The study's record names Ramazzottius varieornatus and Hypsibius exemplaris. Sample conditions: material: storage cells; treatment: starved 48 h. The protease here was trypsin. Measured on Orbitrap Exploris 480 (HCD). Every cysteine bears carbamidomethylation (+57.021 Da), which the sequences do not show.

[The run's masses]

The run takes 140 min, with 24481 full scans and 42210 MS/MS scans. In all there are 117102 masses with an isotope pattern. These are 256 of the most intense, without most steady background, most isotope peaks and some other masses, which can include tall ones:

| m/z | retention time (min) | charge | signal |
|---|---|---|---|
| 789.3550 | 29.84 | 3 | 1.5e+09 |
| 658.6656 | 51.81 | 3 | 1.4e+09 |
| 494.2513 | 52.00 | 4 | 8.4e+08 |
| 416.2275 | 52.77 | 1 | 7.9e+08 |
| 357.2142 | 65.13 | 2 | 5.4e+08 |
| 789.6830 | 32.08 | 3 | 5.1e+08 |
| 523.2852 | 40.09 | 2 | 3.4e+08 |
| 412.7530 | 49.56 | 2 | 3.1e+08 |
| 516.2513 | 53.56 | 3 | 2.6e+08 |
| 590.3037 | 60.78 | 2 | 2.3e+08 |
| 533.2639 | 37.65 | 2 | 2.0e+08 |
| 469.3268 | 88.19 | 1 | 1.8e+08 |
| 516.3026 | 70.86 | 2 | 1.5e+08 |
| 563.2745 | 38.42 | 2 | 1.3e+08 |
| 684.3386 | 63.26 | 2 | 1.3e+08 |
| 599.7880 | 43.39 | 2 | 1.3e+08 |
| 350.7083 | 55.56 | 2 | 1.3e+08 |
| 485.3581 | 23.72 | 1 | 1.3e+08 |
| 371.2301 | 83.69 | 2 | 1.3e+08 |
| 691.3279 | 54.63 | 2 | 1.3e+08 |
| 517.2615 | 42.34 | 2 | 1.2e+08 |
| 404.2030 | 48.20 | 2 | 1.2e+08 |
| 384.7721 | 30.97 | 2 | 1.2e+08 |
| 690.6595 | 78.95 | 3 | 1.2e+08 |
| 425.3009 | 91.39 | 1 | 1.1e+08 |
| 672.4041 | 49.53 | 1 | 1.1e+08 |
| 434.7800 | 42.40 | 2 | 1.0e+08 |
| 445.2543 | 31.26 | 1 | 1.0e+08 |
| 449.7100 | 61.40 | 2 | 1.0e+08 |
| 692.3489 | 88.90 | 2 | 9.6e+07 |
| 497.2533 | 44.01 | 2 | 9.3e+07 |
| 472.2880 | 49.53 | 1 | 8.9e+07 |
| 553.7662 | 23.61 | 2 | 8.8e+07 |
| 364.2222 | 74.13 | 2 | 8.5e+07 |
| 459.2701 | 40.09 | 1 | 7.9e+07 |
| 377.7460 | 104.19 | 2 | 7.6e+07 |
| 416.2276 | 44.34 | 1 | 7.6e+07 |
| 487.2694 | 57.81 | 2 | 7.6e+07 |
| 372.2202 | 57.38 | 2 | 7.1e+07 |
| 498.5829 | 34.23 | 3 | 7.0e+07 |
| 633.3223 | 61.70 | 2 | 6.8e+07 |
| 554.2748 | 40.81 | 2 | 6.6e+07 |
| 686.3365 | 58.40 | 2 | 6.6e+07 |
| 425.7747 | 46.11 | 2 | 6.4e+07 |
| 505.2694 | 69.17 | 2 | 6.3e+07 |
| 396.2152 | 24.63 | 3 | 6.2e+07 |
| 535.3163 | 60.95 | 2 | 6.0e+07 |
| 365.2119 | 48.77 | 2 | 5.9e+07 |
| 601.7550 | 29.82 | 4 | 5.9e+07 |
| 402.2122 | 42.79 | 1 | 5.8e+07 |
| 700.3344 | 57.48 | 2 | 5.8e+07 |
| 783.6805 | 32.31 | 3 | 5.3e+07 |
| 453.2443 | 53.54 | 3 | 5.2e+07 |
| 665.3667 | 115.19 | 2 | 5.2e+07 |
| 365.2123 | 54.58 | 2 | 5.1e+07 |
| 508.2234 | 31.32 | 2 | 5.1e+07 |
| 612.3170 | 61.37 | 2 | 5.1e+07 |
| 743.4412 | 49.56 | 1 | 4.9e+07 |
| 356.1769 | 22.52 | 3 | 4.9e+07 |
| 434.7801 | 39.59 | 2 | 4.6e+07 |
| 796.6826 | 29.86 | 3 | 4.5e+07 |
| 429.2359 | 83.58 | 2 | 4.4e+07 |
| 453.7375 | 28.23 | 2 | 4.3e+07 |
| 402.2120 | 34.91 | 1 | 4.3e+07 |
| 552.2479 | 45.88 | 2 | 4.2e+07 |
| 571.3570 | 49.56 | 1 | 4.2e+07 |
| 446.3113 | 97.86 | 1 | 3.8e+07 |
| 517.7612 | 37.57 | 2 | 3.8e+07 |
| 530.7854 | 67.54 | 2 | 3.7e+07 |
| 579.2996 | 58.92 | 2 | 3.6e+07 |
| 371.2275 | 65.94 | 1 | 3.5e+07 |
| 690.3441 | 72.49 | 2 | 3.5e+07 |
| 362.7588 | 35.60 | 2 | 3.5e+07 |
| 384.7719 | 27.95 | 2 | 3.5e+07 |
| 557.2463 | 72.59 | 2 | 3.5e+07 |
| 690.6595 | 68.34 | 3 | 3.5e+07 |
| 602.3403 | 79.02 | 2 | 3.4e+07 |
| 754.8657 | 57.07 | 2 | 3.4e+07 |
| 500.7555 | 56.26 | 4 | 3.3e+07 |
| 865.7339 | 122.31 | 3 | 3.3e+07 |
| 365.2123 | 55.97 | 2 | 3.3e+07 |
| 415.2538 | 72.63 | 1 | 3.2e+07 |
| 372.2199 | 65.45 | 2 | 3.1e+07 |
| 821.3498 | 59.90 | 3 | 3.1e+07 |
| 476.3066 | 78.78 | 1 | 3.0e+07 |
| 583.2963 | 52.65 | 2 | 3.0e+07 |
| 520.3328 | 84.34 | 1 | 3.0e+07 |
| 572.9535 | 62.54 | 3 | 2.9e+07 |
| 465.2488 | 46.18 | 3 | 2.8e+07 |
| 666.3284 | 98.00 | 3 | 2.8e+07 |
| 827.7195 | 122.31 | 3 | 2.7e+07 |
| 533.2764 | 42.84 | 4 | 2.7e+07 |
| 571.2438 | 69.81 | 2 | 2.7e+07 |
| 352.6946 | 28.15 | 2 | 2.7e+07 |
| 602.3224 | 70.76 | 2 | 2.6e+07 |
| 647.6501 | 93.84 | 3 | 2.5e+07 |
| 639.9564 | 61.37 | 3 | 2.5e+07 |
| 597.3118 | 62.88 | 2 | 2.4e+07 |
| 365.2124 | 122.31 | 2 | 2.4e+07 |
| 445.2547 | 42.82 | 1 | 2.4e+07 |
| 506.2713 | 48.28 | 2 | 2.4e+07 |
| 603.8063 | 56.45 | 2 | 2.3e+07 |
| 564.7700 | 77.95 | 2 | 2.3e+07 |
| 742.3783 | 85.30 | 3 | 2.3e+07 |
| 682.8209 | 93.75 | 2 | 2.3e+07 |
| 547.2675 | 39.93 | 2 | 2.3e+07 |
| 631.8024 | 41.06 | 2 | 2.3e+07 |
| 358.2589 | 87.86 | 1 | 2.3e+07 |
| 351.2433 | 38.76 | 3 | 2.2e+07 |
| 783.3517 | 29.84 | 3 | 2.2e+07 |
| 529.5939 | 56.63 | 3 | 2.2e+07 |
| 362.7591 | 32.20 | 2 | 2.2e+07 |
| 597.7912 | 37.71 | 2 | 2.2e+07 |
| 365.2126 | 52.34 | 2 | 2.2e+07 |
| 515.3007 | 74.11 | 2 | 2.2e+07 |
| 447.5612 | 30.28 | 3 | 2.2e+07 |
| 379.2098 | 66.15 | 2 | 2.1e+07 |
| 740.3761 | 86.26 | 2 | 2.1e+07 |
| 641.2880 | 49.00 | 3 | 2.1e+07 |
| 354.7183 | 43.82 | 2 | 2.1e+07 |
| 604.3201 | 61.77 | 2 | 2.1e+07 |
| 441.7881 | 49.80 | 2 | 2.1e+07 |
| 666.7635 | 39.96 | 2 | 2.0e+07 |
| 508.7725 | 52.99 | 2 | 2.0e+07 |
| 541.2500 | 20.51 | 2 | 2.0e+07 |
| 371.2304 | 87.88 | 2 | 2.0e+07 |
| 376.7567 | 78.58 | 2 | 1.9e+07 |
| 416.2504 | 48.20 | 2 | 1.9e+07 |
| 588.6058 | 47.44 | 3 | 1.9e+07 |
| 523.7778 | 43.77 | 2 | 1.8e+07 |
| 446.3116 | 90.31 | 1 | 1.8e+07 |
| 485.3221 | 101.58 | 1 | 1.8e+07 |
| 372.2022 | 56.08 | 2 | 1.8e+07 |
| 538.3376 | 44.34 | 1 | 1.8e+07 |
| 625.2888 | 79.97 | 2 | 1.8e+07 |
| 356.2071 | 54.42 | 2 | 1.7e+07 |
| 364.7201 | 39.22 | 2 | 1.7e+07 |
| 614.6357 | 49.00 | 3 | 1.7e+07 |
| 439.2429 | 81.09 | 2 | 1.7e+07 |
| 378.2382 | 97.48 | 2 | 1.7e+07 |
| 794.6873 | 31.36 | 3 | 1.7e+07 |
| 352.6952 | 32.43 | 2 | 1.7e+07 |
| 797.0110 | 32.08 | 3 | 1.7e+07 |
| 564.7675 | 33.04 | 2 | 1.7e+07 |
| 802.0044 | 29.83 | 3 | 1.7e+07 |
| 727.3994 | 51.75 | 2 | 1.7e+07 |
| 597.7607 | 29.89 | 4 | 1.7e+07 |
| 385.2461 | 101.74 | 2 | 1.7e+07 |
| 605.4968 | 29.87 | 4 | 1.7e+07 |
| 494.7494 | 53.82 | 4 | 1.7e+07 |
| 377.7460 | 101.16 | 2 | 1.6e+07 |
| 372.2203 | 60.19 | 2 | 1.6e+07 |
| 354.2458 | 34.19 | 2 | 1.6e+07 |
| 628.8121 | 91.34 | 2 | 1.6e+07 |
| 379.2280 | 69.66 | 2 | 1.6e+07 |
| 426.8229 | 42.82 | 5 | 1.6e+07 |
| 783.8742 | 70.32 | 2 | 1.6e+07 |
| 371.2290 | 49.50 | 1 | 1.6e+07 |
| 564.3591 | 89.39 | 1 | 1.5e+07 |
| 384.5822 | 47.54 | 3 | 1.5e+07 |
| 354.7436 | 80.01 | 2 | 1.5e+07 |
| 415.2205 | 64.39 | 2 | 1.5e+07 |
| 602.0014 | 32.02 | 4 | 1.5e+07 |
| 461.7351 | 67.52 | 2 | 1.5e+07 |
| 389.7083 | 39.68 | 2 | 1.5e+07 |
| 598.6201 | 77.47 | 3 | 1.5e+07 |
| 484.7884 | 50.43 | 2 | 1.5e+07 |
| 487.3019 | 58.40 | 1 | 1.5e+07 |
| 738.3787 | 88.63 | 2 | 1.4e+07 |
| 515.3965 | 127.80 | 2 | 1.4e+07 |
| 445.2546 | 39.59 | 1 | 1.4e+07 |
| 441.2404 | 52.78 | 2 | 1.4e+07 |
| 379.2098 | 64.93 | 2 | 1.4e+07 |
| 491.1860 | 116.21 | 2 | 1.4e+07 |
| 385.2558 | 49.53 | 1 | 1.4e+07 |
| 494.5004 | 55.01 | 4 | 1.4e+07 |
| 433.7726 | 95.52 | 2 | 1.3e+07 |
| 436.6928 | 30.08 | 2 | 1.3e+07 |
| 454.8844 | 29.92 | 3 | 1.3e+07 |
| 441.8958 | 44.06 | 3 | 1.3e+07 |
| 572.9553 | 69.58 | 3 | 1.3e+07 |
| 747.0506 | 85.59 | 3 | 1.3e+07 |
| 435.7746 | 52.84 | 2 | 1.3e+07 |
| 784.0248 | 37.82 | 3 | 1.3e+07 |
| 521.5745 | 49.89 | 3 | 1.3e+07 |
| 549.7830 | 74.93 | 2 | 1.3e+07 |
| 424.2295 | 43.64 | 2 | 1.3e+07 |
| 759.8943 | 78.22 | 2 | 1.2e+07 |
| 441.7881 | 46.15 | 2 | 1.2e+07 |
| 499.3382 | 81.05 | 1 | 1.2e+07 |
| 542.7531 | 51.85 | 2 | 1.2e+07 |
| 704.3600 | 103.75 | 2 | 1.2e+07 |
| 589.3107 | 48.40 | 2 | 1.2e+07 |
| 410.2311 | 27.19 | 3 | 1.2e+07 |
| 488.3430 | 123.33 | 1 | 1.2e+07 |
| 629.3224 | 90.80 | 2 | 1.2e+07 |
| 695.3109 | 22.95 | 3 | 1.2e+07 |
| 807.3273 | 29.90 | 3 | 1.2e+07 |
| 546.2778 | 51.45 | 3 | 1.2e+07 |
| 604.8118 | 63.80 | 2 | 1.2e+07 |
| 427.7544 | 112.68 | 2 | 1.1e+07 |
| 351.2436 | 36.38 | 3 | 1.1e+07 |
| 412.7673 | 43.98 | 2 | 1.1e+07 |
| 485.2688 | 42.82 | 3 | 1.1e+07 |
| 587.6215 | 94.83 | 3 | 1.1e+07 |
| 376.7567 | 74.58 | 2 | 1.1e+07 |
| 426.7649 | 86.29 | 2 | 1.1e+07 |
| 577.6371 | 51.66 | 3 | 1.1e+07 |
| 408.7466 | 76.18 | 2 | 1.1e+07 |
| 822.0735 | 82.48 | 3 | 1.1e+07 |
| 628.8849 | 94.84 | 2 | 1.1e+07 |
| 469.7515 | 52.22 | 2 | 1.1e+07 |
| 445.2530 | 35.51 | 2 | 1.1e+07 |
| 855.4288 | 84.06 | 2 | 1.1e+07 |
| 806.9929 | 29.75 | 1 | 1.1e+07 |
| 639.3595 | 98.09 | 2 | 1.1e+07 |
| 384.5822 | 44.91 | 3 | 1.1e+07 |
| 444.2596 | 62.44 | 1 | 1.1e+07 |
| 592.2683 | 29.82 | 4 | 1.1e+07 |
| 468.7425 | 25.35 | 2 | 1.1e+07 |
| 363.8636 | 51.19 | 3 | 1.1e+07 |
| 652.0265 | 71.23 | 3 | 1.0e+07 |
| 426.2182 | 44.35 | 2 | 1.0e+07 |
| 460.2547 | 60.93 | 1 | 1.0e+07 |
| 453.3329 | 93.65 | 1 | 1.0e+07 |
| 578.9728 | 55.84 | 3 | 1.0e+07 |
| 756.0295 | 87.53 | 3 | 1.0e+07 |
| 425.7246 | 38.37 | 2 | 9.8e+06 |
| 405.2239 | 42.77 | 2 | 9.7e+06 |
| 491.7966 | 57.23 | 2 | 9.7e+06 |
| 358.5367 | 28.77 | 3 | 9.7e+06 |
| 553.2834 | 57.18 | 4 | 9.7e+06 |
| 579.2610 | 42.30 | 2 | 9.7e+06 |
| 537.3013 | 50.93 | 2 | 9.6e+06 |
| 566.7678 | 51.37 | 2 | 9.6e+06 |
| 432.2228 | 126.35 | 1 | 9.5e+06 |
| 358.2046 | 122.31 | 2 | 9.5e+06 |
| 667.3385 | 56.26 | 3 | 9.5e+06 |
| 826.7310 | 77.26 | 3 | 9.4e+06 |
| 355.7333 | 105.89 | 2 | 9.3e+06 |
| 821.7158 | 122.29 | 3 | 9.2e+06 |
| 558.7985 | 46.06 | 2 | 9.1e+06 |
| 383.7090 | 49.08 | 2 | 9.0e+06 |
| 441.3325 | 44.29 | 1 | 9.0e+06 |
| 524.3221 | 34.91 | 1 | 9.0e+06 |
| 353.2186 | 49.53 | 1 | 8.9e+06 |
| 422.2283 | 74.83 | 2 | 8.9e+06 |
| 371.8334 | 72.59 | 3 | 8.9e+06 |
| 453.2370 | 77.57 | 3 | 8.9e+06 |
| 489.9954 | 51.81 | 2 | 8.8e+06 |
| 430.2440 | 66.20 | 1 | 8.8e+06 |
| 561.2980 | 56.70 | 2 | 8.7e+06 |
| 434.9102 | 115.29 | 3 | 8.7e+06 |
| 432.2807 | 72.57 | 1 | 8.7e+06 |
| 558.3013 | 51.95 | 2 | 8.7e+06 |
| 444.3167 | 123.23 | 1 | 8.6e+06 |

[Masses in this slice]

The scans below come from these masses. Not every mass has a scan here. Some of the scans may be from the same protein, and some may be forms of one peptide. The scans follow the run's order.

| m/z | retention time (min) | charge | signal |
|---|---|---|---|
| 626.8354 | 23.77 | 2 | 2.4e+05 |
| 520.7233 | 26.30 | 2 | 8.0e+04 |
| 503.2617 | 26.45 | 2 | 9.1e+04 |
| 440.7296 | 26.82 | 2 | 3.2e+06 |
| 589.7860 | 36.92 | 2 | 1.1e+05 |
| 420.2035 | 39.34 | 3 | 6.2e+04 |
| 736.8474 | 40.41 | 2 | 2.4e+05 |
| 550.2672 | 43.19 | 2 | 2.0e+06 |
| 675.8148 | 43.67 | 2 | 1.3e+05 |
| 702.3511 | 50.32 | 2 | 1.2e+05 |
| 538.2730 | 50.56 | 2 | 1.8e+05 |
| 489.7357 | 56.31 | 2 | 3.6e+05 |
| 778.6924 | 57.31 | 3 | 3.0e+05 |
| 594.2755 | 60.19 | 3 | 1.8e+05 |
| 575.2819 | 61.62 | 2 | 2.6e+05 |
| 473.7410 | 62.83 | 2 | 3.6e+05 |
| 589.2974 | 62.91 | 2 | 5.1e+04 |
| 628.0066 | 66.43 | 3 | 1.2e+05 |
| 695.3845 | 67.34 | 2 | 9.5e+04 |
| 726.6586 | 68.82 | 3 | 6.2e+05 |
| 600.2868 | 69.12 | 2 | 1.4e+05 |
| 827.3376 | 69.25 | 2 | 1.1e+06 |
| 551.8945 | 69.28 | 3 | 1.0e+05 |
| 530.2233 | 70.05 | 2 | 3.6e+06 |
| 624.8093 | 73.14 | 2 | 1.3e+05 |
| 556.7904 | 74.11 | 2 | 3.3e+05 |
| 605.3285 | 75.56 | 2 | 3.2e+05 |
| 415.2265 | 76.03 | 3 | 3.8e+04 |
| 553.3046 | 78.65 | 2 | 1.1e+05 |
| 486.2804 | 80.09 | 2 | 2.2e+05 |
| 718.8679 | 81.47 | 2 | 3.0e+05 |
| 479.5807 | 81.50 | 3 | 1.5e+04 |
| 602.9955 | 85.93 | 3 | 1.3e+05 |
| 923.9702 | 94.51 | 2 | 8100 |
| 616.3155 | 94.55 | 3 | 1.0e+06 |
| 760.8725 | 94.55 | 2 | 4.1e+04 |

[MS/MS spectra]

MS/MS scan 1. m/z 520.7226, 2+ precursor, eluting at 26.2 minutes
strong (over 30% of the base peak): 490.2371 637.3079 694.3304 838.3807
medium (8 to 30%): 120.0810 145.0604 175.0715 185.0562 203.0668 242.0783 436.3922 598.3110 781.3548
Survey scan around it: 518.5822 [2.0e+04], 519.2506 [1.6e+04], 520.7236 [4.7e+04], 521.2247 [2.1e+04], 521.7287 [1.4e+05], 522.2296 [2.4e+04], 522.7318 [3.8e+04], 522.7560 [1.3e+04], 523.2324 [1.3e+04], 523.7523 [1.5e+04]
Candidate peptides:
1. DSGSGFGGSGGR, 90%
Protein: Metalloendopeptidase (BV898_00195, A0A1W0XF26)
Peaks accounted for: 490.2371 (y6); 637.3079 (y7); 694.3304 (y8); 781.3548 (y9); 838.3807 (y10); 203.0668 (b2); 185.0562 (b2-H2O); 242.0783 (b3-H2O); 175.0715 (a2); 145.0604 (internal-SG); 120.0810 (immonium F)

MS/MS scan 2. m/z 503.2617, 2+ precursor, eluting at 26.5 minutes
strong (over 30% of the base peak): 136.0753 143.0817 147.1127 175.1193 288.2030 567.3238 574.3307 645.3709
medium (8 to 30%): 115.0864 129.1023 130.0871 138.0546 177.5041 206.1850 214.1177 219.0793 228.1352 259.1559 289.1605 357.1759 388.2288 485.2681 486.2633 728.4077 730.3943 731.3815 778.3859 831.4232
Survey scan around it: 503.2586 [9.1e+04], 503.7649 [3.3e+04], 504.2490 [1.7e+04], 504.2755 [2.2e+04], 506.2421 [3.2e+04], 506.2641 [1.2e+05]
Candidate peptides:
1. AAAM(+15.99)ASVVGGR, 95%
Protein: Troponin T (BV898_06702, A0A1W0WVS1)
Peaks accounted for: 175.1193 (y1); 289.1605 (y3); 388.2288 (y4); 574.3307 (y6); 645.3709 (y7); 143.0817 (b2); 214.1177 (b3); 728.4077 (y8-CH4SO); 115.0864 (a2); 219.0793 (internal-AM(+15.99))

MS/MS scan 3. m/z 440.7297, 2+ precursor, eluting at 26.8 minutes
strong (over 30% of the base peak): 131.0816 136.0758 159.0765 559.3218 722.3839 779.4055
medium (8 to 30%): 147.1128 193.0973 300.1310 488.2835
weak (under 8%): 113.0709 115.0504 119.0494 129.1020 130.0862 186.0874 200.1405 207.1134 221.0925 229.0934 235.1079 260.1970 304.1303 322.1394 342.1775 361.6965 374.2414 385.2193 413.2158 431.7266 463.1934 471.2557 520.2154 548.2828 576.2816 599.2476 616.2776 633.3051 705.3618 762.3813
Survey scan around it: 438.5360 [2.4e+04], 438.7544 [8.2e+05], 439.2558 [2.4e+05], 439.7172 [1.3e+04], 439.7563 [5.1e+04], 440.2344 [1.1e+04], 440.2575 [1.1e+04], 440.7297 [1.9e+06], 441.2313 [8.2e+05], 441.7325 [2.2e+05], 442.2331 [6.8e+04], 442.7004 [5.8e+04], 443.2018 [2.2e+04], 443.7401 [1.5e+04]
Candidate peptides:
1. TGYANNIK, 99%
Protein: Metalloendopeptidase (BV898_00195, A0A1W0XF26)
Peaks accounted for: 147.1128 (y1); 260.1970 (y2); 374.2414 (y3); 488.2835 (y4); 559.3218 (y5); 722.3839 (y6); 361.6965 (y6 2+); 779.4055 (y7); 159.0765 (b2); 322.1394 (b3); 129.1020 (y1-H2O); 130.0862 (y1-NH3); 471.2557 (y4-NH3); 705.3618 (y6-NH3); 762.3813 (y7-NH3); 304.1303 (b3-H2O); 131.0816 (a2); 431.7266 (p-H2O 2+); 186.0874 (internal-AN); 193.0973 (internal-GY-CO); 207.1134 (internal-YA-CO); 221.0925 (internal-GY); 229.0934 (internal-NN); 235.1079 (internal-YA); 300.1310 (internal-ANN); 342.1775 (internal-NNI); 413.2158 (internal-ANNI); 463.1934 (internal-YANN); 136.0758 (immonium Y)

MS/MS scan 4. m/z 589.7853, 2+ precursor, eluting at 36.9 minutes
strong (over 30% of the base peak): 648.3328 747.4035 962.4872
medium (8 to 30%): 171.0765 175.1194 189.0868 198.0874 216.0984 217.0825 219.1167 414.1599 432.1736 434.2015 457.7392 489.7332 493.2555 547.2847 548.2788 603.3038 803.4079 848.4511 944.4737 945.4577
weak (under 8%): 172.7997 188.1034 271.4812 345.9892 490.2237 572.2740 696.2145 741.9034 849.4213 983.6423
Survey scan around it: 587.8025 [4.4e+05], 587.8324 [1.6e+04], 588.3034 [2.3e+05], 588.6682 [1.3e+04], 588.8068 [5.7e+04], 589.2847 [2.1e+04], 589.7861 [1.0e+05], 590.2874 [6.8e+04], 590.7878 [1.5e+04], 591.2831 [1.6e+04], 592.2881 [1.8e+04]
Candidate peptides:
1. SENTVTLSGDR, 99%
Protein: Paxillin (BV898_04320, A0A1W0X371)
Peaks accounted for: 175.1194 (y1); 434.2015 (y4); 547.2847 (y5); 648.3328 (y6); 747.4035 (y7); 848.4511 (y8); 962.4872 (y9); 217.0825 (b2); 432.1736 (b4); 944.4737 (y9-H2O); 945.4577 (y9-NH3); 414.1599 (b4-H2O); 189.0868 (a2); 188.1034 (internal-NT-CO); 198.0874 (internal-NT-H2O); 216.0984 (internal-NT)

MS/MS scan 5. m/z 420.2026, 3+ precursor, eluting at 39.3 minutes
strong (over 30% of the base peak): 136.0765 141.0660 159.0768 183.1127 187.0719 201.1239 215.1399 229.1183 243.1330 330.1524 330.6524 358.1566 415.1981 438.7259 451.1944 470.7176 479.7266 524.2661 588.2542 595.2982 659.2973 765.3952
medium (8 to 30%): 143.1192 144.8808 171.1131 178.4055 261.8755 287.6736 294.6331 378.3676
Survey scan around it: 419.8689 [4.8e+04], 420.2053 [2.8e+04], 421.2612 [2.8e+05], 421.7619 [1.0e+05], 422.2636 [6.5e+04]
Candidate peptides:
1. ADLEAVAHEM(+15.99)R picked at isotope +1, 99%
Protein: Lamin-2 (A0A125S9M5)
Peaks accounted for: 451.1944 (y3); 588.2542 (y4); 294.6331 (y4 2+); 659.2973 (y5); 330.1524 (y5 2+); 415.1981 (y7 2+); 479.7266 (y8 2+); 187.0719 (b2); 595.2982 (y5-CH4SO); 470.7176 (y8-H2O 2+); 159.0768 (a2); 330.6524 (y5 2+ 13C)

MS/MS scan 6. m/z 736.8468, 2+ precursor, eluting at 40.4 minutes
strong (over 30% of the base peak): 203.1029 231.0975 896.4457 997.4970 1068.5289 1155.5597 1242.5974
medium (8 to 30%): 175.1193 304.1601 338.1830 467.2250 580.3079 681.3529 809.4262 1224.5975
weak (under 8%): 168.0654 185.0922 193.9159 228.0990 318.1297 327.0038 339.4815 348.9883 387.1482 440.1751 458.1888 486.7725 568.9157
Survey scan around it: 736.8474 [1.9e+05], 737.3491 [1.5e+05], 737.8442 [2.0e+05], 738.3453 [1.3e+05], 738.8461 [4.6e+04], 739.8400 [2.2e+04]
Candidate peptides:
1. TESSATSQTIYER, 99%
Protein: Lamin-2 (A0A125S9M5)
Peaks accounted for: 175.1193 (y1); 304.1601 (y2); 467.2250 (y3); 580.3079 (y4); 681.3529 (y5); 809.4262 (y6); 896.4457 (y7); 997.4970 (y8); 1068.5289 (y9); 1155.5597 (y10); 1242.5974 (y11); 231.0975 (b2); 318.1297 (b3); 1224.5975 (y11-H2O); 387.1482 (b4-H2O); 458.1888 (b5-H2O); 203.1029 (a2)

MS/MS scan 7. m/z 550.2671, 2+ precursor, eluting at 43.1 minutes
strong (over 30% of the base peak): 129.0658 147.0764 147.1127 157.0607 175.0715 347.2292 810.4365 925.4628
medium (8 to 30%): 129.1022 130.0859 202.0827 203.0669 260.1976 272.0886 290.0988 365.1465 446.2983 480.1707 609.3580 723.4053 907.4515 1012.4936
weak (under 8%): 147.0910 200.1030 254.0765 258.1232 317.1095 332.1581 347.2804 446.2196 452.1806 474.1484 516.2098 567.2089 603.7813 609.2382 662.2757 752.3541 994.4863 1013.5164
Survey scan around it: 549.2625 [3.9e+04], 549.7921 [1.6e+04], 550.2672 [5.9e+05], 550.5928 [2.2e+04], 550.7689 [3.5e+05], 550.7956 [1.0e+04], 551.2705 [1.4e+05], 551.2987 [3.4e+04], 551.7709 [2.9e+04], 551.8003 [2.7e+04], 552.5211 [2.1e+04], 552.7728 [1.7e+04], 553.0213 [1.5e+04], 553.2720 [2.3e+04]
Candidate peptides:
1. SSDSNYVSIK, 99%
Protein: Metalloendopeptidase (BV898_00195, A0A1W0XF26)
Peaks accounted for: 147.1127 (y1); 260.1976 (y2); 347.2292 (y3); 446.2983 (y4); 609.3580 (y5); 723.4053 (y6); 810.4365 (y7); 925.4628 (y8); 1012.4936 (y9); 175.0715 (b2); 290.0988 (b3); 129.1022 (y1-H2O); 130.0859 (y1-NH3); 907.4515 (y8-H2O); 994.4863 (y9-H2O); 157.0607 (b2-H2O); 272.0886 (b3-H2O); 474.1484 (b5-NH3); 147.0764 (a2); 202.0827 (internal-SN); 203.0669 (internal-SD); 317.1095 (internal-DSN); 365.1465 (internal-SNY); 480.1707 (internal-DSNY)

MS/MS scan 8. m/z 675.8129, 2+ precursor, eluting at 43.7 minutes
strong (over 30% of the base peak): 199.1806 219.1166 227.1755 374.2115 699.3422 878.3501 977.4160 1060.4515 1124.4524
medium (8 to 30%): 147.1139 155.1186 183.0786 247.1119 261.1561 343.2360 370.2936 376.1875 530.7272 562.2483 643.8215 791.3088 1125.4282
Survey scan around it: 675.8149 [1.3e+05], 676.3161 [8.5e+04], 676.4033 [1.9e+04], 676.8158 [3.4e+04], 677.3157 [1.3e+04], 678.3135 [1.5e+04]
Candidate peptides:
1. LLM(+15.99)VSDNGEDNK, 99%
Protein: Lamin-2 (A0A125S9M5)
Peaks accounted for: 147.1139 (y1); 261.1561 (y2); 376.1875 (y3); 562.2483 (y5); 878.3501 (y8); 977.4160 (y9); 1124.4524 (y10); 227.1755 (b2); 374.2115 (b3); 1060.4515 (y10-CH4SO); 199.1806 (a2); 219.1166 (internal-M(+15.99)V-CO); 247.1119 (internal-M(+15.99)V)

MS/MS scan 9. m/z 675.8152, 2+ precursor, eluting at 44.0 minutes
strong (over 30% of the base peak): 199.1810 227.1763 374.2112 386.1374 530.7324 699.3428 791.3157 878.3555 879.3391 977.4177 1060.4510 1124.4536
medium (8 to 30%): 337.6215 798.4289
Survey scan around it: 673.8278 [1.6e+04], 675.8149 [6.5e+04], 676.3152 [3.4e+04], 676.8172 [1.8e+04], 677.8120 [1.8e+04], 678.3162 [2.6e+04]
The same precursor as scan 8 and at about the same time. Recurring here: scan 8's b2, b3, y8, y9 and y10.
Candidate peptides:
1. LLM(+15.99)VSDNGEDNK, 90%
Protein: Lamin-2 (A0A125S9M5)
Peaks accounted for: 791.3157 (y7); 878.3555 (y8); 977.4177 (y9); 1124.4536 (y10); 227.1763 (b2); 374.2112 (b3); 1060.4510 (y10-CH4SO); 199.1810 (a2)

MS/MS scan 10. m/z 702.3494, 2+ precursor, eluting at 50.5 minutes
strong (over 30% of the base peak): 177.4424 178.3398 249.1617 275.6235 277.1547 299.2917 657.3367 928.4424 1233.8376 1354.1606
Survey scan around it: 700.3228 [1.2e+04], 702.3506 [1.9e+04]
Candidate peptides:
1. YIAQGVDPEANAR, 85%
Protein: Troponin T (BV898_06702, A0A1W0WVS1)
Peaks accounted for: 657.3367 (y6); 928.4424 (y9); 277.1547 (b2); 249.1617 (a2)

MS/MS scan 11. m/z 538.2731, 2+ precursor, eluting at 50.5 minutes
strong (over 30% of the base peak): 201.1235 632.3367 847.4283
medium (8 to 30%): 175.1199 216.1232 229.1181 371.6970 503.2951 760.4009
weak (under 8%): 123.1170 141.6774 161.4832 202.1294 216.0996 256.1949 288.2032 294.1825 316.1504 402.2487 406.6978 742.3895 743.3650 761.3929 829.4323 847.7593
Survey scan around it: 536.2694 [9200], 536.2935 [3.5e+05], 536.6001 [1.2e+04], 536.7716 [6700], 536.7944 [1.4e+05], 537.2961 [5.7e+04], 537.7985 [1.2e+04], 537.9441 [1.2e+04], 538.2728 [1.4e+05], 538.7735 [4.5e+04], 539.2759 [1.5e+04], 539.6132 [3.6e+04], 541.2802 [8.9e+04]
Candidate peptides:
1. DLSQETNLR, 99%
Protein: Lamin-2 (A0A125S9M5)
Peaks accounted for: 175.1199 (y1); 288.2032 (y2); 402.2487 (y3); 503.2951 (y4); 632.3367 (y5); 760.4009 (y6); 847.4283 (y7); 229.1181 (b2); 316.1504 (b3); 742.3895 (y6-H2O); 743.3650 (y6-NH3); 371.6970 (y6-H2O 2+); 201.1235 (a2); 216.0996 (internal-SQ); 202.1294 (a2 13C)

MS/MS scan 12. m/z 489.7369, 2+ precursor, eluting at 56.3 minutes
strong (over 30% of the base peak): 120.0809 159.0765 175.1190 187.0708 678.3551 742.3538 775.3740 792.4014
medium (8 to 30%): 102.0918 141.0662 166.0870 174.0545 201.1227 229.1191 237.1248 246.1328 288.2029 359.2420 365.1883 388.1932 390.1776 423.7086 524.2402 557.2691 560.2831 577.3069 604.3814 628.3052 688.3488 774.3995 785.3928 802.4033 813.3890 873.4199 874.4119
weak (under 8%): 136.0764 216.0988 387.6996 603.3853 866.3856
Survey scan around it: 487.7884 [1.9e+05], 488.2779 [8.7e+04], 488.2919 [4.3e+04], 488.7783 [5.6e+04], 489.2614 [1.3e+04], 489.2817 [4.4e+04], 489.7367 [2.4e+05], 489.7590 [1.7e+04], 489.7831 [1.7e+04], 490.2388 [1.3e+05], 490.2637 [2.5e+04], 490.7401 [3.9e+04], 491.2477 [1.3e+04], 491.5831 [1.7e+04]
Candidate peptides:
1. DANTW(+31.99)AIR, 90%
Protein: Metalloendopeptidase (BV898_00195, A0A1W0XF26)
Peaks accounted for: 175.1190 (y1); 288.2029 (y2); 359.2420 (y3); 577.3069 (y4); 678.3551 (y5); 792.4014 (y6); 187.0708 (b2); 560.2831 (y4-NH3); 774.3995 (y6-H2O); 775.3740 (y6-NH3); 387.6996 (y6-H2O 2+); 388.1932 (y6-NH3 2+); 423.7086 (y7-NH3 2+); 159.0765 (a2); 216.0988 (internal-NT)

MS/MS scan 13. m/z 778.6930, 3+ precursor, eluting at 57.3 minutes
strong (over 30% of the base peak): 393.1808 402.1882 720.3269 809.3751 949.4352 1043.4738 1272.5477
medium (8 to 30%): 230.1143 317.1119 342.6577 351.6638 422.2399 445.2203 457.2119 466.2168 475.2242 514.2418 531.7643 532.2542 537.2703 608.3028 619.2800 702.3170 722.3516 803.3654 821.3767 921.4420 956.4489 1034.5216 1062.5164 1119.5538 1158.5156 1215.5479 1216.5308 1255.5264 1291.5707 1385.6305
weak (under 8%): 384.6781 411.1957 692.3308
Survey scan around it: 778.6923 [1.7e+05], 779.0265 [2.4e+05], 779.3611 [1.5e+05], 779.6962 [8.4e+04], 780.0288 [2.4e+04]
Candidate peptides:
1. RGSGSSSTTQLGGDSFSNADFQK, 99%
Protein: Metalloendopeptidase (BV898_00195, A0A1W0XF26)
Peaks accounted for: 422.2399 (y3); 537.2703 (y4); 608.3028 (y5); 722.3516 (y6); 809.3751 (y7); 956.4489 (y8); 1043.4738 (y9); 1158.5156 (y10); 1215.5479 (y11); 1272.5477 (y12); 1385.6305 (y13); 445.2203 (b5); 532.2542 (b6); 619.2800 (b7); 720.3269 (b8); 821.3767 (b9); 411.1957 (b9 2+); 949.4352 (b10); 475.2242 (b10 2+); 1062.5164 (b11); 531.7643 (b11 2+); 1119.5538 (b12); 1291.5707 (b14); 1255.5264 (y12-NH3); 514.2418 (b6-H2O); 702.3170 (b8-H2O); 351.6638 (b8-H2O 2+); 803.3654 (b9-H2O); 402.1882 (b9-H2O 2+); 466.2168 (b10-H2O 2+); 692.3308 (a8); 921.4420 (a10); 1034.5216 (a11); 230.1143 (internal-TQ); 317.1119 (internal-GGDS)

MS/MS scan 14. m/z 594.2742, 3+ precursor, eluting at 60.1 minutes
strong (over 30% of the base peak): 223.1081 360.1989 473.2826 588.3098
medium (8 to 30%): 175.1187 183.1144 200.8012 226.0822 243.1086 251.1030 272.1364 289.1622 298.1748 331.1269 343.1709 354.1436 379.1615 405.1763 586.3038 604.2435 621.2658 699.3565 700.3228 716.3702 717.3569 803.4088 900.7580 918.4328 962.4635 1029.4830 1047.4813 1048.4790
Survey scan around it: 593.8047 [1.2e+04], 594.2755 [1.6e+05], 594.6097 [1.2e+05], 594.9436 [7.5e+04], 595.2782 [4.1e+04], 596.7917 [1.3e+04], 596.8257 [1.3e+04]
Candidate peptides:
1. SYQNQLEDSQDLANR, 99%
Protein: Lamin-2 (A0A125S9M5)
Peaks accounted for: 175.1187 (y1); 289.1622 (y2); 360.1989 (y3); 473.2826 (y4); 588.3098 (y5); 716.3702 (y6); 803.4088 (y7); 918.4328 (y8); 1047.4813 (y9); 251.1030 (b2); 379.1615 (b3); 621.2658 (b5); 272.1364 (y2-NH3); 343.1709 (y3-NH3); 604.2435 (b5-NH3); 223.1081 (a2); 243.1086 (internal-QN); 331.1269 (internal-DSQ)

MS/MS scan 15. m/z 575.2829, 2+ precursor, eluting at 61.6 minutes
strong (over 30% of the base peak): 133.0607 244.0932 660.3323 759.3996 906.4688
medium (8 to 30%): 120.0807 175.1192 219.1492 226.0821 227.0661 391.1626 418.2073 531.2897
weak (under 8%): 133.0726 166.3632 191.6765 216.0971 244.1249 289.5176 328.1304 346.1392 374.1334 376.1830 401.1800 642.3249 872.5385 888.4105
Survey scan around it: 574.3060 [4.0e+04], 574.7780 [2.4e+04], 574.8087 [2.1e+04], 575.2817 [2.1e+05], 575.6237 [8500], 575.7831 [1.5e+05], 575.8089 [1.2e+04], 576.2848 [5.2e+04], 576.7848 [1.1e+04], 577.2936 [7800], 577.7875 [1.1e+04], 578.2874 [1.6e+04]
Candidate peptides:
1. DQFVEINER, 99%
Protein: Metalloendopeptidase (BV898_00195, A0A1W0XF26)
Peaks accounted for: 175.1192 (y1); 418.2073 (y3); 531.2897 (y4); 660.3323 (y5); 759.3996 (y6); 906.4688 (y7); 244.0932 (b2); 391.1626 (b3); 401.1800 (y3-NH3); 642.3249 (y5-H2O); 226.0821 (b2-H2O); 227.0661 (b2-NH3); 374.1334 (b3-NH3); 216.0971 (a2); 120.0807 (immonium F)

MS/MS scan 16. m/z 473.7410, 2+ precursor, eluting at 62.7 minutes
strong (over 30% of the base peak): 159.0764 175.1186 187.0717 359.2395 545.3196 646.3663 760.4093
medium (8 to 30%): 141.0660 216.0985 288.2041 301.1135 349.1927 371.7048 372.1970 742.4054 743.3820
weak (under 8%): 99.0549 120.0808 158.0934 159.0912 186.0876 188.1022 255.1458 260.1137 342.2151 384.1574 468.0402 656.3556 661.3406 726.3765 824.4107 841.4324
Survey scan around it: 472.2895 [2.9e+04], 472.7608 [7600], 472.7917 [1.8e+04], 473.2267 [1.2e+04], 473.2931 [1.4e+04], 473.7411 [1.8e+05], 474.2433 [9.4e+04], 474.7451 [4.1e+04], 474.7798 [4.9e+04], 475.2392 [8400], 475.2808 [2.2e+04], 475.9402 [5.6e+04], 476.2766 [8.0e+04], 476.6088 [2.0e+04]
Compared with scan 12, this peptide measures about 31.99 Da lighter. Shared peaks include scan 12's b2, y1, y2 and y3. Shifted by that mass: scan 12's y4 to 545.3196, y5 to 646.3663, y6 to 760.4093.
Candidate peptides:
1. DANTWAIR, 99%
Protein: Metalloendopeptidase (BV898_00195, A0A1W0XF26)
Peaks accounted for: 175.1186 (y1); 288.2041 (y2); 359.2395 (y3); 545.3196 (y4); 646.3663 (y5); 760.4093 (y6); 187.0717 (b2); 301.1135 (b3); 158.0934 (y1-NH3); 342.2151 (y3-NH3); 742.4054 (y6-H2O); 743.3820 (y6-NH3); 371.7048 (y6-H2O 2+); 372.1970 (y6-NH3 2+); 159.0764 (a2); 186.0876 (internal-AN); 188.1022 (internal-NT-CO); 216.0985 (internal-NT); 159.0912 (immonium W)

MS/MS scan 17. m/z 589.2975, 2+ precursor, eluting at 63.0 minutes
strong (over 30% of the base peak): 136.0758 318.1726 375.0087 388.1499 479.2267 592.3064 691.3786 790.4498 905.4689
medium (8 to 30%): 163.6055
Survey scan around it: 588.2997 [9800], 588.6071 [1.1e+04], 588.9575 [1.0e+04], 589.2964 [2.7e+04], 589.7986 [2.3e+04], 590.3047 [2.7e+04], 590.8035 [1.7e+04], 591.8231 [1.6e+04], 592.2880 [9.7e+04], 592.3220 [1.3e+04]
Candidate peptides:
1. SGQDVVIGGW(+31.99)K, 85%
Protein: Lamin-2 (A0A125S9M5)
Peaks accounted for: 479.2267 (y4); 592.3064 (y5); 691.3786 (y6); 790.4498 (y7); 905.4689 (y8); 388.1499 (b4)

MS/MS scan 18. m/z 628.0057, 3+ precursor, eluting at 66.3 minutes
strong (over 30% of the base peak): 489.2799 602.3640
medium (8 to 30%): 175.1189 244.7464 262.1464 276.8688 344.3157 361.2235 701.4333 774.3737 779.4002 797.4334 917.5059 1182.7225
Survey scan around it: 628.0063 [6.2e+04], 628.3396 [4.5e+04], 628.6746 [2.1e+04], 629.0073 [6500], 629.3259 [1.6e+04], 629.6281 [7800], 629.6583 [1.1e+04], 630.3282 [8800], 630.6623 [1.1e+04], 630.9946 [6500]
Candidate peptides:
1. TIGHTVTSPADTVLQVSR, 90%
Protein: Phosphomannomutase (BV898_00870, A0A1W0XD01)
Peaks accounted for: 175.1189 (y1); 361.2235 (y3); 489.2799 (y4); 602.3640 (y5); 701.4333 (y6); 917.5059 (y8); 779.4002 (b8-H2O)

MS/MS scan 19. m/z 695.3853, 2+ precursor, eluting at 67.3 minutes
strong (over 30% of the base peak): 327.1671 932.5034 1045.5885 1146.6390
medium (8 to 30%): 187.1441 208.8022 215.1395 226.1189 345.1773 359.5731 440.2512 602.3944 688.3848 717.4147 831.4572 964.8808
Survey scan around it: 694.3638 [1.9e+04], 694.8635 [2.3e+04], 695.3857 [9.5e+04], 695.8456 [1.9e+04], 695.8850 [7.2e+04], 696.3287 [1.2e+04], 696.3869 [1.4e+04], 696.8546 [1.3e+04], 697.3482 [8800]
Candidate peptides:
1. GSVTITNDGATILK, 90%
Protein: T-complex protein 1 subunit delta (RvY_01149-1, A0A1D1ULC8, Ramazzottius varieornatus)
Peaks accounted for: 717.4147 (y7); 831.4572 (y8); 932.5034 (y9); 1045.5885 (y10); 1146.6390 (y11); 345.1773 (b4); 226.1189 (b3-H2O); 327.1671 (b4-H2O); 440.2512 (b5-H2O); 187.1441 (internal-TI-CO); 215.1395 (internal-TI)

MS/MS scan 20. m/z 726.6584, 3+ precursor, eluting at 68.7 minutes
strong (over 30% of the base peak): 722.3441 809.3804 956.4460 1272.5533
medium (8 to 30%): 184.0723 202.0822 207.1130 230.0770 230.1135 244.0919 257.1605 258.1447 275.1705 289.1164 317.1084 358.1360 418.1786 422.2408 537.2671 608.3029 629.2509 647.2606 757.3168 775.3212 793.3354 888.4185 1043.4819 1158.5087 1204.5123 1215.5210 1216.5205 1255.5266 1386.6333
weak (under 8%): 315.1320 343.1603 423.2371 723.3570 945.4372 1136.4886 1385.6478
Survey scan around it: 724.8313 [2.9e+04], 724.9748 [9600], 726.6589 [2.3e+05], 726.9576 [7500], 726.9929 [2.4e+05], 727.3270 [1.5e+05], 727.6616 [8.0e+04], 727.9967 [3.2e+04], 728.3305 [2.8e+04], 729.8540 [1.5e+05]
Against scan 13, the neutral mass is about 156.10 Da lighter. Recurring here: that scan's y6, y7, y8, y9, y10, y11, y12 and y13. Moved by the same mass: that scan's b5 to 289.1164 (b4 here), b10 to 793.3354 (b9 here).
Candidate peptides:
1. GSGSSSTTQLGGDSFSNADFQK, 99%
Protein: Metalloendopeptidase (BV898_00195, A0A1W0XF26)
Peaks accounted for: 275.1705 (y2); 422.2408 (y3); 537.2671 (y4); 608.3029 (y5); 722.3441 (y6); 809.3804 (y7); 956.4460 (y8); 1043.4819 (y9); 1158.5087 (y10); 1215.5210 (y11); 1272.5533 (y12); 1385.6478 (y13); 945.4372 (y18 2+); 202.0822 (b3); 289.1164 (b4); 793.3354 (b9); 257.1605 (y2-H2O); 258.1447 (y2-NH3); 1255.5266 (y12-NH3); 184.0723 (b3-H2O); 358.1360 (b5-H2O); 647.2606 (b8-H2O); 775.3212 (b9-H2O); 888.4185 (b10-H2O); 1204.5123 (b14-H2O); 230.0770 (internal-GGD); 230.1135 (internal-TQ); 317.1084 (internal-GGDS); 343.1603 (internal-LGGD); 1216.5205 (y11 13C)

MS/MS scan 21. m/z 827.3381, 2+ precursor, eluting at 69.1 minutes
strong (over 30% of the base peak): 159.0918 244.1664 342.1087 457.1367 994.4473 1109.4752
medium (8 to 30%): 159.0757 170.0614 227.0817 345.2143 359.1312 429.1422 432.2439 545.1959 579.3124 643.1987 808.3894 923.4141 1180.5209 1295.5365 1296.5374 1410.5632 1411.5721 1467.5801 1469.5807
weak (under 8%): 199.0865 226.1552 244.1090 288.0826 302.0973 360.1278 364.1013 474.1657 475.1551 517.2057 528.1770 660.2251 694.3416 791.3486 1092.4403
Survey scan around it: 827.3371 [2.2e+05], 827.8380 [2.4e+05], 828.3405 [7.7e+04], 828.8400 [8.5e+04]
Candidate peptides:
1. WGDDADADNDFSTPK, 99%
Protein: Metalloendopeptidase (BV898_00195, A0A1W0XF26)
Peaks accounted for: 244.1664 (y2); 345.2143 (y3); 432.2439 (y4); 579.3124 (y5); 694.3416 (y6); 808.3894 (y7); 923.4141 (y8); 994.4473 (y9); 1109.4752 (y10); 1180.5209 (y11); 1295.5365 (y12); 1410.5632 (y13); 1467.5801 (y14); 244.1090 (b2); 359.1312 (b3); 474.1657 (b4); 545.1959 (b5); 660.2251 (b6); 226.1552 (y2-H2O); 791.3486 (y7-NH3); 1092.4403 (y10-NH3); 517.2057 (a5); 288.0826 (internal-GDD); 302.0973 (internal-DDA); 159.0918 (immonium W); 1296.5374 (y12 13C); 1411.5721 (y13 13C)

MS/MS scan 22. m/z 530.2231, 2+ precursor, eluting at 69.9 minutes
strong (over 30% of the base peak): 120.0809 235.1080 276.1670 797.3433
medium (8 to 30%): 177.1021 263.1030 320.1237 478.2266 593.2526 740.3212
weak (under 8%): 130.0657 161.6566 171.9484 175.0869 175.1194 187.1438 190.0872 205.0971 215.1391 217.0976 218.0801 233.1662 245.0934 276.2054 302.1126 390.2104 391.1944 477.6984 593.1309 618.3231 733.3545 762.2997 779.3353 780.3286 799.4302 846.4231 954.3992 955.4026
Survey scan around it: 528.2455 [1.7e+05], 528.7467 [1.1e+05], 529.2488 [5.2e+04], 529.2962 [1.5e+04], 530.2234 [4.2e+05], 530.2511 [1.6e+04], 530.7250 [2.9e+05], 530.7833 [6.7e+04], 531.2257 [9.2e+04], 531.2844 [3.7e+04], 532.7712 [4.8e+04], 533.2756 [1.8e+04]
Candidate peptides:
1. DFGFDSDTR, 99%
Protein: Metalloendopeptidase (BV898_00195, A0A1W0XF26)
Peaks accounted for: 175.1194 (y1); 276.1670 (y2); 391.1944 (y3); 478.2266 (y4); 593.2526 (y5); 740.3212 (y6); 797.3433 (y7); 263.1030 (b2); 320.1237 (b3); 779.3353 (y7-H2O); 245.0934 (b2-H2O); 302.1126 (b3-H2O); 235.1080 (a2); 177.1021 (internal-FG-CO); 205.0971 (internal-FG); 120.0809 (immonium F)

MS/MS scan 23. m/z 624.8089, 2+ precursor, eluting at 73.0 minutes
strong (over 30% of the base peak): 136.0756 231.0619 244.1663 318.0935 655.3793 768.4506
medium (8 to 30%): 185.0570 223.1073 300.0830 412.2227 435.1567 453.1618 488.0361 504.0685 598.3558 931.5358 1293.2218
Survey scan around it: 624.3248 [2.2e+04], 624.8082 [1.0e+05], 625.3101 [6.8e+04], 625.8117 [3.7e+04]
Candidate peptides:
1. DDSYLGPSGLPK, 99%
Protein: Lamin-2 (A0A125S9M5)
Peaks accounted for: 244.1663 (y2); 598.3558 (y6); 655.3793 (y7); 931.5358 (y9); 231.0619 (b2); 318.0935 (b3); 300.0830 (b3-H2O); 136.0756 (immonium Y)

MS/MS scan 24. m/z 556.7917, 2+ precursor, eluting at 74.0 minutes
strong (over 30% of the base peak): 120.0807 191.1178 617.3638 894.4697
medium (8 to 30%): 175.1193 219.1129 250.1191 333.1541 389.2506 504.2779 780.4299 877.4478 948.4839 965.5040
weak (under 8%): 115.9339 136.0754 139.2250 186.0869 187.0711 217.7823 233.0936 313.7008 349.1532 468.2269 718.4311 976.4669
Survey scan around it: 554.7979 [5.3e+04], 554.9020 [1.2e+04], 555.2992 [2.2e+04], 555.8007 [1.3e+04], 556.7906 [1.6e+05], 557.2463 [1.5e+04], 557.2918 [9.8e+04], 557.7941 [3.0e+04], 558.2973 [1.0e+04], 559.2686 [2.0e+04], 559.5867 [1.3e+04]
Candidate peptides:
1. FANYIDTIR, 99%
Protein: Lamin-2 (A0A125S9M5)
Peaks accounted for: 175.1193 (y1); 389.2506 (y3); 504.2779 (y4); 617.3638 (y5); 780.4299 (y6); 894.4697 (y7); 965.5040 (y8); 219.1129 (b2); 333.1541 (b3); 877.4478 (y7-NH3); 948.4839 (y8-NH3); 191.1178 (a2); 186.0869 (internal-AN); 349.1532 (internal-ANY); 120.0807 (immonium F); 136.0754 (immonium Y)

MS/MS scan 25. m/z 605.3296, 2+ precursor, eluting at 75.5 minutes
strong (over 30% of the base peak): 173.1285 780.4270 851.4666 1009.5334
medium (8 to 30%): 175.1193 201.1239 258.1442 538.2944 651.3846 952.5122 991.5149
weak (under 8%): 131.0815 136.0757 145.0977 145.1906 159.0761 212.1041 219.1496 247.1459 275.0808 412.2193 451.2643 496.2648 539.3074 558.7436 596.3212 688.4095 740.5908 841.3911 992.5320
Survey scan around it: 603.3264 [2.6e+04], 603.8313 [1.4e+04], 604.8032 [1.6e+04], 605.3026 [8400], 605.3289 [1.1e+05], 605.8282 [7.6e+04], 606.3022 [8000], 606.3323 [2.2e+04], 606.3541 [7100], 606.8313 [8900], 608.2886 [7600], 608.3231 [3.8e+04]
Candidate peptides:
1. SLGTAEISYLR, 99%
Protein: THO complex subunit 4 (BV898_09964, A0A1W0WKY1)
Peaks accounted for: 175.1193 (y1); 451.2643 (y3); 538.2944 (y4); 651.3846 (y5); 780.4270 (y6); 851.4666 (y7); 952.5122 (y8); 1009.5334 (y9); 201.1239 (b2); 258.1442 (b3); 991.5149 (y9-H2O); 496.2648 (y9-H2O 2+); 412.2193 (b5-H2O); 173.1285 (a2); 596.3212 (p-H2O 2+); 131.0815 (internal-GT-CO); 159.0761 (internal-GT); 136.0757 (immonium Y)

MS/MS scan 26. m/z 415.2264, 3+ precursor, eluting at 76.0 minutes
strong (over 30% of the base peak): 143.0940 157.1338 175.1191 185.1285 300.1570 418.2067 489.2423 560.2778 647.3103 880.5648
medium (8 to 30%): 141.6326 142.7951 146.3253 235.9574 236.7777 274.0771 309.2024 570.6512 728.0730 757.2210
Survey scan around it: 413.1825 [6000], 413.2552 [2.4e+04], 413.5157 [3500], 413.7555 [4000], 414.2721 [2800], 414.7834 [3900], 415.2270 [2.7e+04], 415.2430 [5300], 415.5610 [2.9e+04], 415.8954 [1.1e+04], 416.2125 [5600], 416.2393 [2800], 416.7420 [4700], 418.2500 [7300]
Candidate peptides:
1. ALLADLSAAQDR, 99%
Protein: Lamin-2 (A0A125S9M5)
Peaks accounted for: 175.1191 (y1); 418.2067 (y3); 489.2423 (y4); 560.2778 (y5); 647.3103 (y6); 185.1285 (b2); 157.1338 (a2); 300.1570 (internal-LAD)

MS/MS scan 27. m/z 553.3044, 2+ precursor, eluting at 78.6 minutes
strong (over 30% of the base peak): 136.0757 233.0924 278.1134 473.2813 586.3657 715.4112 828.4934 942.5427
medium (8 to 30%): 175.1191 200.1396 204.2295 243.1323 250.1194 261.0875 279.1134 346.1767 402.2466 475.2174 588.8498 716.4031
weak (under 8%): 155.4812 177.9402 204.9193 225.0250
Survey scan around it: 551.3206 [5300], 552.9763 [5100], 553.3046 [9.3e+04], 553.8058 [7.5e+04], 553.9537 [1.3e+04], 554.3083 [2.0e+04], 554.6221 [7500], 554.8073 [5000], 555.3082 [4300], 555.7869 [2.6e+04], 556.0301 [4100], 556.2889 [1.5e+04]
Candidate peptides:
1. YNLEIANLR, 99%
Protein: Lamin-2 (A0A125S9M5)
Peaks accounted for: 175.1191 (y1); 402.2466 (y3); 473.2813 (y4); 586.3657 (y5); 715.4112 (y6); 828.4934 (y7); 942.5427 (y8); 278.1134 (b2); 261.0875 (b2-NH3); 250.1194 (a2); 243.1323 (internal-LE); 136.0757 (immonium Y)

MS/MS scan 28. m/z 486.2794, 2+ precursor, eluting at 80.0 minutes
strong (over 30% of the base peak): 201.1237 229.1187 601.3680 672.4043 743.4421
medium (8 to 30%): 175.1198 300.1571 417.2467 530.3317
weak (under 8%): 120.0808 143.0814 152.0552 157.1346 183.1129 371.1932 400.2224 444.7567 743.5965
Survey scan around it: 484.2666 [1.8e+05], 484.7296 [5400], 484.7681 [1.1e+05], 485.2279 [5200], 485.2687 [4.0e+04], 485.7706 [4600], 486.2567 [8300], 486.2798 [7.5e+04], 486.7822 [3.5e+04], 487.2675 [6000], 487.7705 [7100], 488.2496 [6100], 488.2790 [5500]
Candidate peptides:
1. DLAAAIIER, 99%
Protein: Lamin-2 (A0A125S9M5)
Peaks accounted for: 175.1198 (y1); 417.2467 (y3); 530.3317 (y4); 601.3680 (y5); 672.4043 (y6); 743.4421 (y7); 229.1187 (b2); 300.1571 (b3); 371.1932 (b4); 400.2224 (y3-NH3); 201.1237 (a2); 143.0814 (internal-AA)

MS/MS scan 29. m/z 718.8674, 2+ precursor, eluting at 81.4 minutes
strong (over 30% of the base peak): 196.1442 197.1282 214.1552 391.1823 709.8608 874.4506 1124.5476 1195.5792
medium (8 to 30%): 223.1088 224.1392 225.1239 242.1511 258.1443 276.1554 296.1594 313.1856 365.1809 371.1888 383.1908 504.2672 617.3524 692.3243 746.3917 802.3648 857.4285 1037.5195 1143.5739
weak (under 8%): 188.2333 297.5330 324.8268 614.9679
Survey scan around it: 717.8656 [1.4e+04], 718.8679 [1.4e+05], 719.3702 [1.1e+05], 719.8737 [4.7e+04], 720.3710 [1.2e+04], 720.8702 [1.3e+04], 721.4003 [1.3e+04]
Candidate peptides:
1. QIASYQELLDEK, 99%
Protein: Lamin-2 (A0A125S9M5)
Peaks accounted for: 276.1554 (y2); 391.1823 (y3); 504.2672 (y4); 617.3524 (y5); 746.3917 (y6); 874.4506 (y7); 1037.5195 (y8); 1124.5476 (y9); 1195.5792 (y10); 242.1511 (b2); 313.1856 (b3); 258.1443 (y2-H2O); 857.4285 (y7-NH3); 224.1392 (b2-H2O); 225.1239 (b2-NH3); 296.1594 (b3-NH3); 383.1908 (b4-NH3); 802.3648 (b7-H2O); 1143.5739 (b10-H2O); 214.1552 (a2); 709.8608 (p-H2O 2+)

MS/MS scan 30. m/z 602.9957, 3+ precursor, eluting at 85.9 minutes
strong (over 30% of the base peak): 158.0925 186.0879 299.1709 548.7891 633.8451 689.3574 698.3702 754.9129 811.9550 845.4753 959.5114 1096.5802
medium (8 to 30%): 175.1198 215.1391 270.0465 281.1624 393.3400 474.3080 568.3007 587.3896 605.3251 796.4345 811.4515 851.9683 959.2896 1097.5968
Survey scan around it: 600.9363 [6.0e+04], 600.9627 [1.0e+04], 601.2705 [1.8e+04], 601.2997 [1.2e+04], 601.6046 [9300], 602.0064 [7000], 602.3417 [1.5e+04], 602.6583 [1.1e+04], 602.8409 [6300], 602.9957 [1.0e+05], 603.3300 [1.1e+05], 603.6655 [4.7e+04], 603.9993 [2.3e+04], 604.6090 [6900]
Candidate peptides:
1. NALLEGIHNEEIVSLR, 99%
Protein: Lamin-2 (A0A125S9M5)
Peaks accounted for: 175.1198 (y1); 474.3080 (y4); 587.3896 (y5); 845.4753 (y7); 959.5114 (y8); 1096.5802 (y9); 548.7891 (y9 2+); 605.3251 (y10 2+); 633.8451 (y11 2+); 698.3702 (y12 2+); 754.9129 (y13 2+); 811.4515 (y14 2+); 186.0879 (b2); 299.1709 (b3); 689.3574 (y12-H2O 2+); 281.1624 (b3-H2O); 158.0925 (a2); 811.9550 (y14 2+ 13C)

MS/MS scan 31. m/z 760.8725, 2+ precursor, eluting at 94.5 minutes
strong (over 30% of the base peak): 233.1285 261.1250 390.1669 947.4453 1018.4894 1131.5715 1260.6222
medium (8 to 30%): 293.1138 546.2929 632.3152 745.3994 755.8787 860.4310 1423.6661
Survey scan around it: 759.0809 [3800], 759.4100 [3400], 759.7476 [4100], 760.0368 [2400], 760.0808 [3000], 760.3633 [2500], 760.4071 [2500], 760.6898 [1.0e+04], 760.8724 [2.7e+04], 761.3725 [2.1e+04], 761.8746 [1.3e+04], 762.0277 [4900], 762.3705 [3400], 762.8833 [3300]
Candidate peptides:
1. PYEIASDISANNAR, 99%
Protein: Metalloendopeptidase (BV898_00195, A0A1W0XF26)
Peaks accounted for: 632.3152 (y6); 745.3994 (y7); 860.4310 (y8); 947.4453 (y9); 1018.4894 (y10); 1131.5715 (y11); 1260.6222 (y12); 1423.6661 (y13); 261.1250 (b2); 390.1669 (b3); 233.1285 (a2); 293.1138 (internal-YE)

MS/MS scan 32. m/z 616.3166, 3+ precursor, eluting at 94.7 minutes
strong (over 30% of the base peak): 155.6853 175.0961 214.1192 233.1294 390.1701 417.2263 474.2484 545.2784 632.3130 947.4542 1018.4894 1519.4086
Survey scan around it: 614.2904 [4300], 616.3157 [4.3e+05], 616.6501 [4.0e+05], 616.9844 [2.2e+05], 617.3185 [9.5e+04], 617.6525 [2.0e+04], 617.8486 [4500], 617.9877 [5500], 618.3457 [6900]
Relative to scan 31, this peptide measures about 326.20 Da heavier. The two peak together, so the shorter may have broken off the longer in the ion source. The peaks in common include that scan's y6, y9 and y10.
Candidate peptides:
1. GGVIPYEIASDISANNAR, 90%
Protein: Metalloendopeptidase (BV898_00195, A0A1W0XF26)
Peaks accounted for: 474.2484 (y4); 545.2784 (y5); 632.3130 (y6); 947.4542 (y9); 1018.4894 (y10); 214.1192 (b3)

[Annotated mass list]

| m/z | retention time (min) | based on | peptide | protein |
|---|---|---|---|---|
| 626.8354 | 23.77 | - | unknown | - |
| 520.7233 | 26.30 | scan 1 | DSGSGFGGSGGR | Metalloendopeptidase (A0A1W0XF26) |
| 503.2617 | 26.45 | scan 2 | AAAM(+15.99)ASVVGGR | Troponin T (A0A1W0WVS1) |
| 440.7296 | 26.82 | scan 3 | TGYANNIK | Metalloendopeptidase (A0A1W0XF26) |
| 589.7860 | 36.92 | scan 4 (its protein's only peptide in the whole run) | SENTVTLSGDR | Paxillin (A0A1W0X371) (rests on one peptide) |
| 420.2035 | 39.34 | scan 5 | ADLEAVAHEM(+15.99)R picked at isotope +1 | Lamin-2 (A0A125S9M5) |
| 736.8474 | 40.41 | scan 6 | TESSATSQTIYER | Lamin-2 (A0A125S9M5) |
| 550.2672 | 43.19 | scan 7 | SSDSNYVSIK | Metalloendopeptidase (A0A1W0XF26) |
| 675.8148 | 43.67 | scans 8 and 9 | LLM(+15.99)VSDNGEDNK | Lamin-2 (A0A125S9M5) |
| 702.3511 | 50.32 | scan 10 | YIAQGVDPEANAR | Troponin T (A0A1W0WVS1) |
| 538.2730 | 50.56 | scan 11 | DLSQETNLR | Lamin-2 (A0A125S9M5) |
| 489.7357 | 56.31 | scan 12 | DANTW(+31.99)AIR | Metalloendopeptidase (A0A1W0XF26) |
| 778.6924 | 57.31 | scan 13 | RGSGSSSTTQLGGDSFSNADFQK | Metalloendopeptidase (A0A1W0XF26) |
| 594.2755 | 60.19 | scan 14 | SYQNQLEDSQDLANR | Lamin-2 (A0A125S9M5) |
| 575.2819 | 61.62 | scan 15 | DQFVEINER | Metalloendopeptidase (A0A1W0XF26) |
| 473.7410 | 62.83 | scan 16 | DANTWAIR | Metalloendopeptidase (A0A1W0XF26) |
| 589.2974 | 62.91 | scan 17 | SGQDVVIGGW(+31.99)K | Lamin-2 (A0A125S9M5) |
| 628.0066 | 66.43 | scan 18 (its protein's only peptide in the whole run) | TIGHTVTSPADTVLQVSR | Phosphomannomutase (A0A1W0XD01) (rests on one peptide) |
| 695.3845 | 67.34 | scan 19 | GSVTITNDGATILK | T-complex protein 1 subunit delta (A0A1D1ULC8) |
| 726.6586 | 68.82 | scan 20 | GSGSSSTTQLGGDSFSNADFQK | Metalloendopeptidase (A0A1W0XF26) |
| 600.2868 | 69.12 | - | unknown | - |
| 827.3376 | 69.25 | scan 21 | WGDDADADNDFSTPK | Metalloendopeptidase (A0A1W0XF26) |
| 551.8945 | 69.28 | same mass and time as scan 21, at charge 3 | WGDDADADNDFSTPK | Metalloendopeptidase (A0A1W0XF26) |
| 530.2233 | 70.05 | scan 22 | DFGFDSDTR | Metalloendopeptidase (A0A1W0XF26) |
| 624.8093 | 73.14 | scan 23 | DDSYLGPSGLPK | Lamin-2 (A0A125S9M5) |
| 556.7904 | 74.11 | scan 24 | FANYIDTIR | Lamin-2 (A0A125S9M5) |
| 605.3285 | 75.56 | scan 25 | SLGTAEISYLR | THO complex subunit 4 (A0A1W0WKY1) |
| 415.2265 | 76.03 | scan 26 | ALLADLSAAQDR | Lamin-2 (A0A125S9M5) |
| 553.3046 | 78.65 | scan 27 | YNLEIANLR | Lamin-2 (A0A125S9M5) |
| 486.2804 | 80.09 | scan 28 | DLAAAIIER | Lamin-2 (A0A125S9M5) |
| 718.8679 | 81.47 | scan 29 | QIASYQELLDEK | Lamin-2 (A0A125S9M5) |
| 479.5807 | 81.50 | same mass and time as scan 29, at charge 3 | QIASYQELLDEK | Lamin-2 (A0A125S9M5) |
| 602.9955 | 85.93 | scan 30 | NALLEGIHNEEIVSLR | Lamin-2 (A0A125S9M5) |
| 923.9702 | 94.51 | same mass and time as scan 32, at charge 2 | GGVIPYEIASDISANNAR | Metalloendopeptidase (A0A1W0XF26) |
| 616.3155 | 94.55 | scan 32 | GGVIPYEIASDISANNAR | Metalloendopeptidase (A0A1W0XF26) |
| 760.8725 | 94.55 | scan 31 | PYEIASDISANNAR | Metalloendopeptidase (A0A1W0XF26) |

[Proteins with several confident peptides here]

- Scans 1, 3, 7, 12, 13, 15, 16, 20, 21, 22, 31 and 32: 11 peptides of Metalloendopeptidase (BV898_00195, A0A1W0XF26). These scans cover residues 34-54, 78-92, 98-115, 137-146, 211-219, 223-230, 262-269 and 275-297 of its 315 residues.
- Scans 2 and 10: 2 peptides of Troponin T (BV898_06702, A0A1W0WVS1). These scans cover residues 132-142 and 247-259 of its 361 residues.
- Scans 5, 6, 8, 9, 11, 14, 17, 23, 24, 26, 27, 28, 29 and 30: 13 peptides of Lamin-2 (A0A125S9M5). These scans cover residues 29-41, 92-100, 131-139, 148-156, 228-236, 250-265, 296-306, 312-326, 333-344, 401-412, 492-514 and 584-595 of its 614 residues.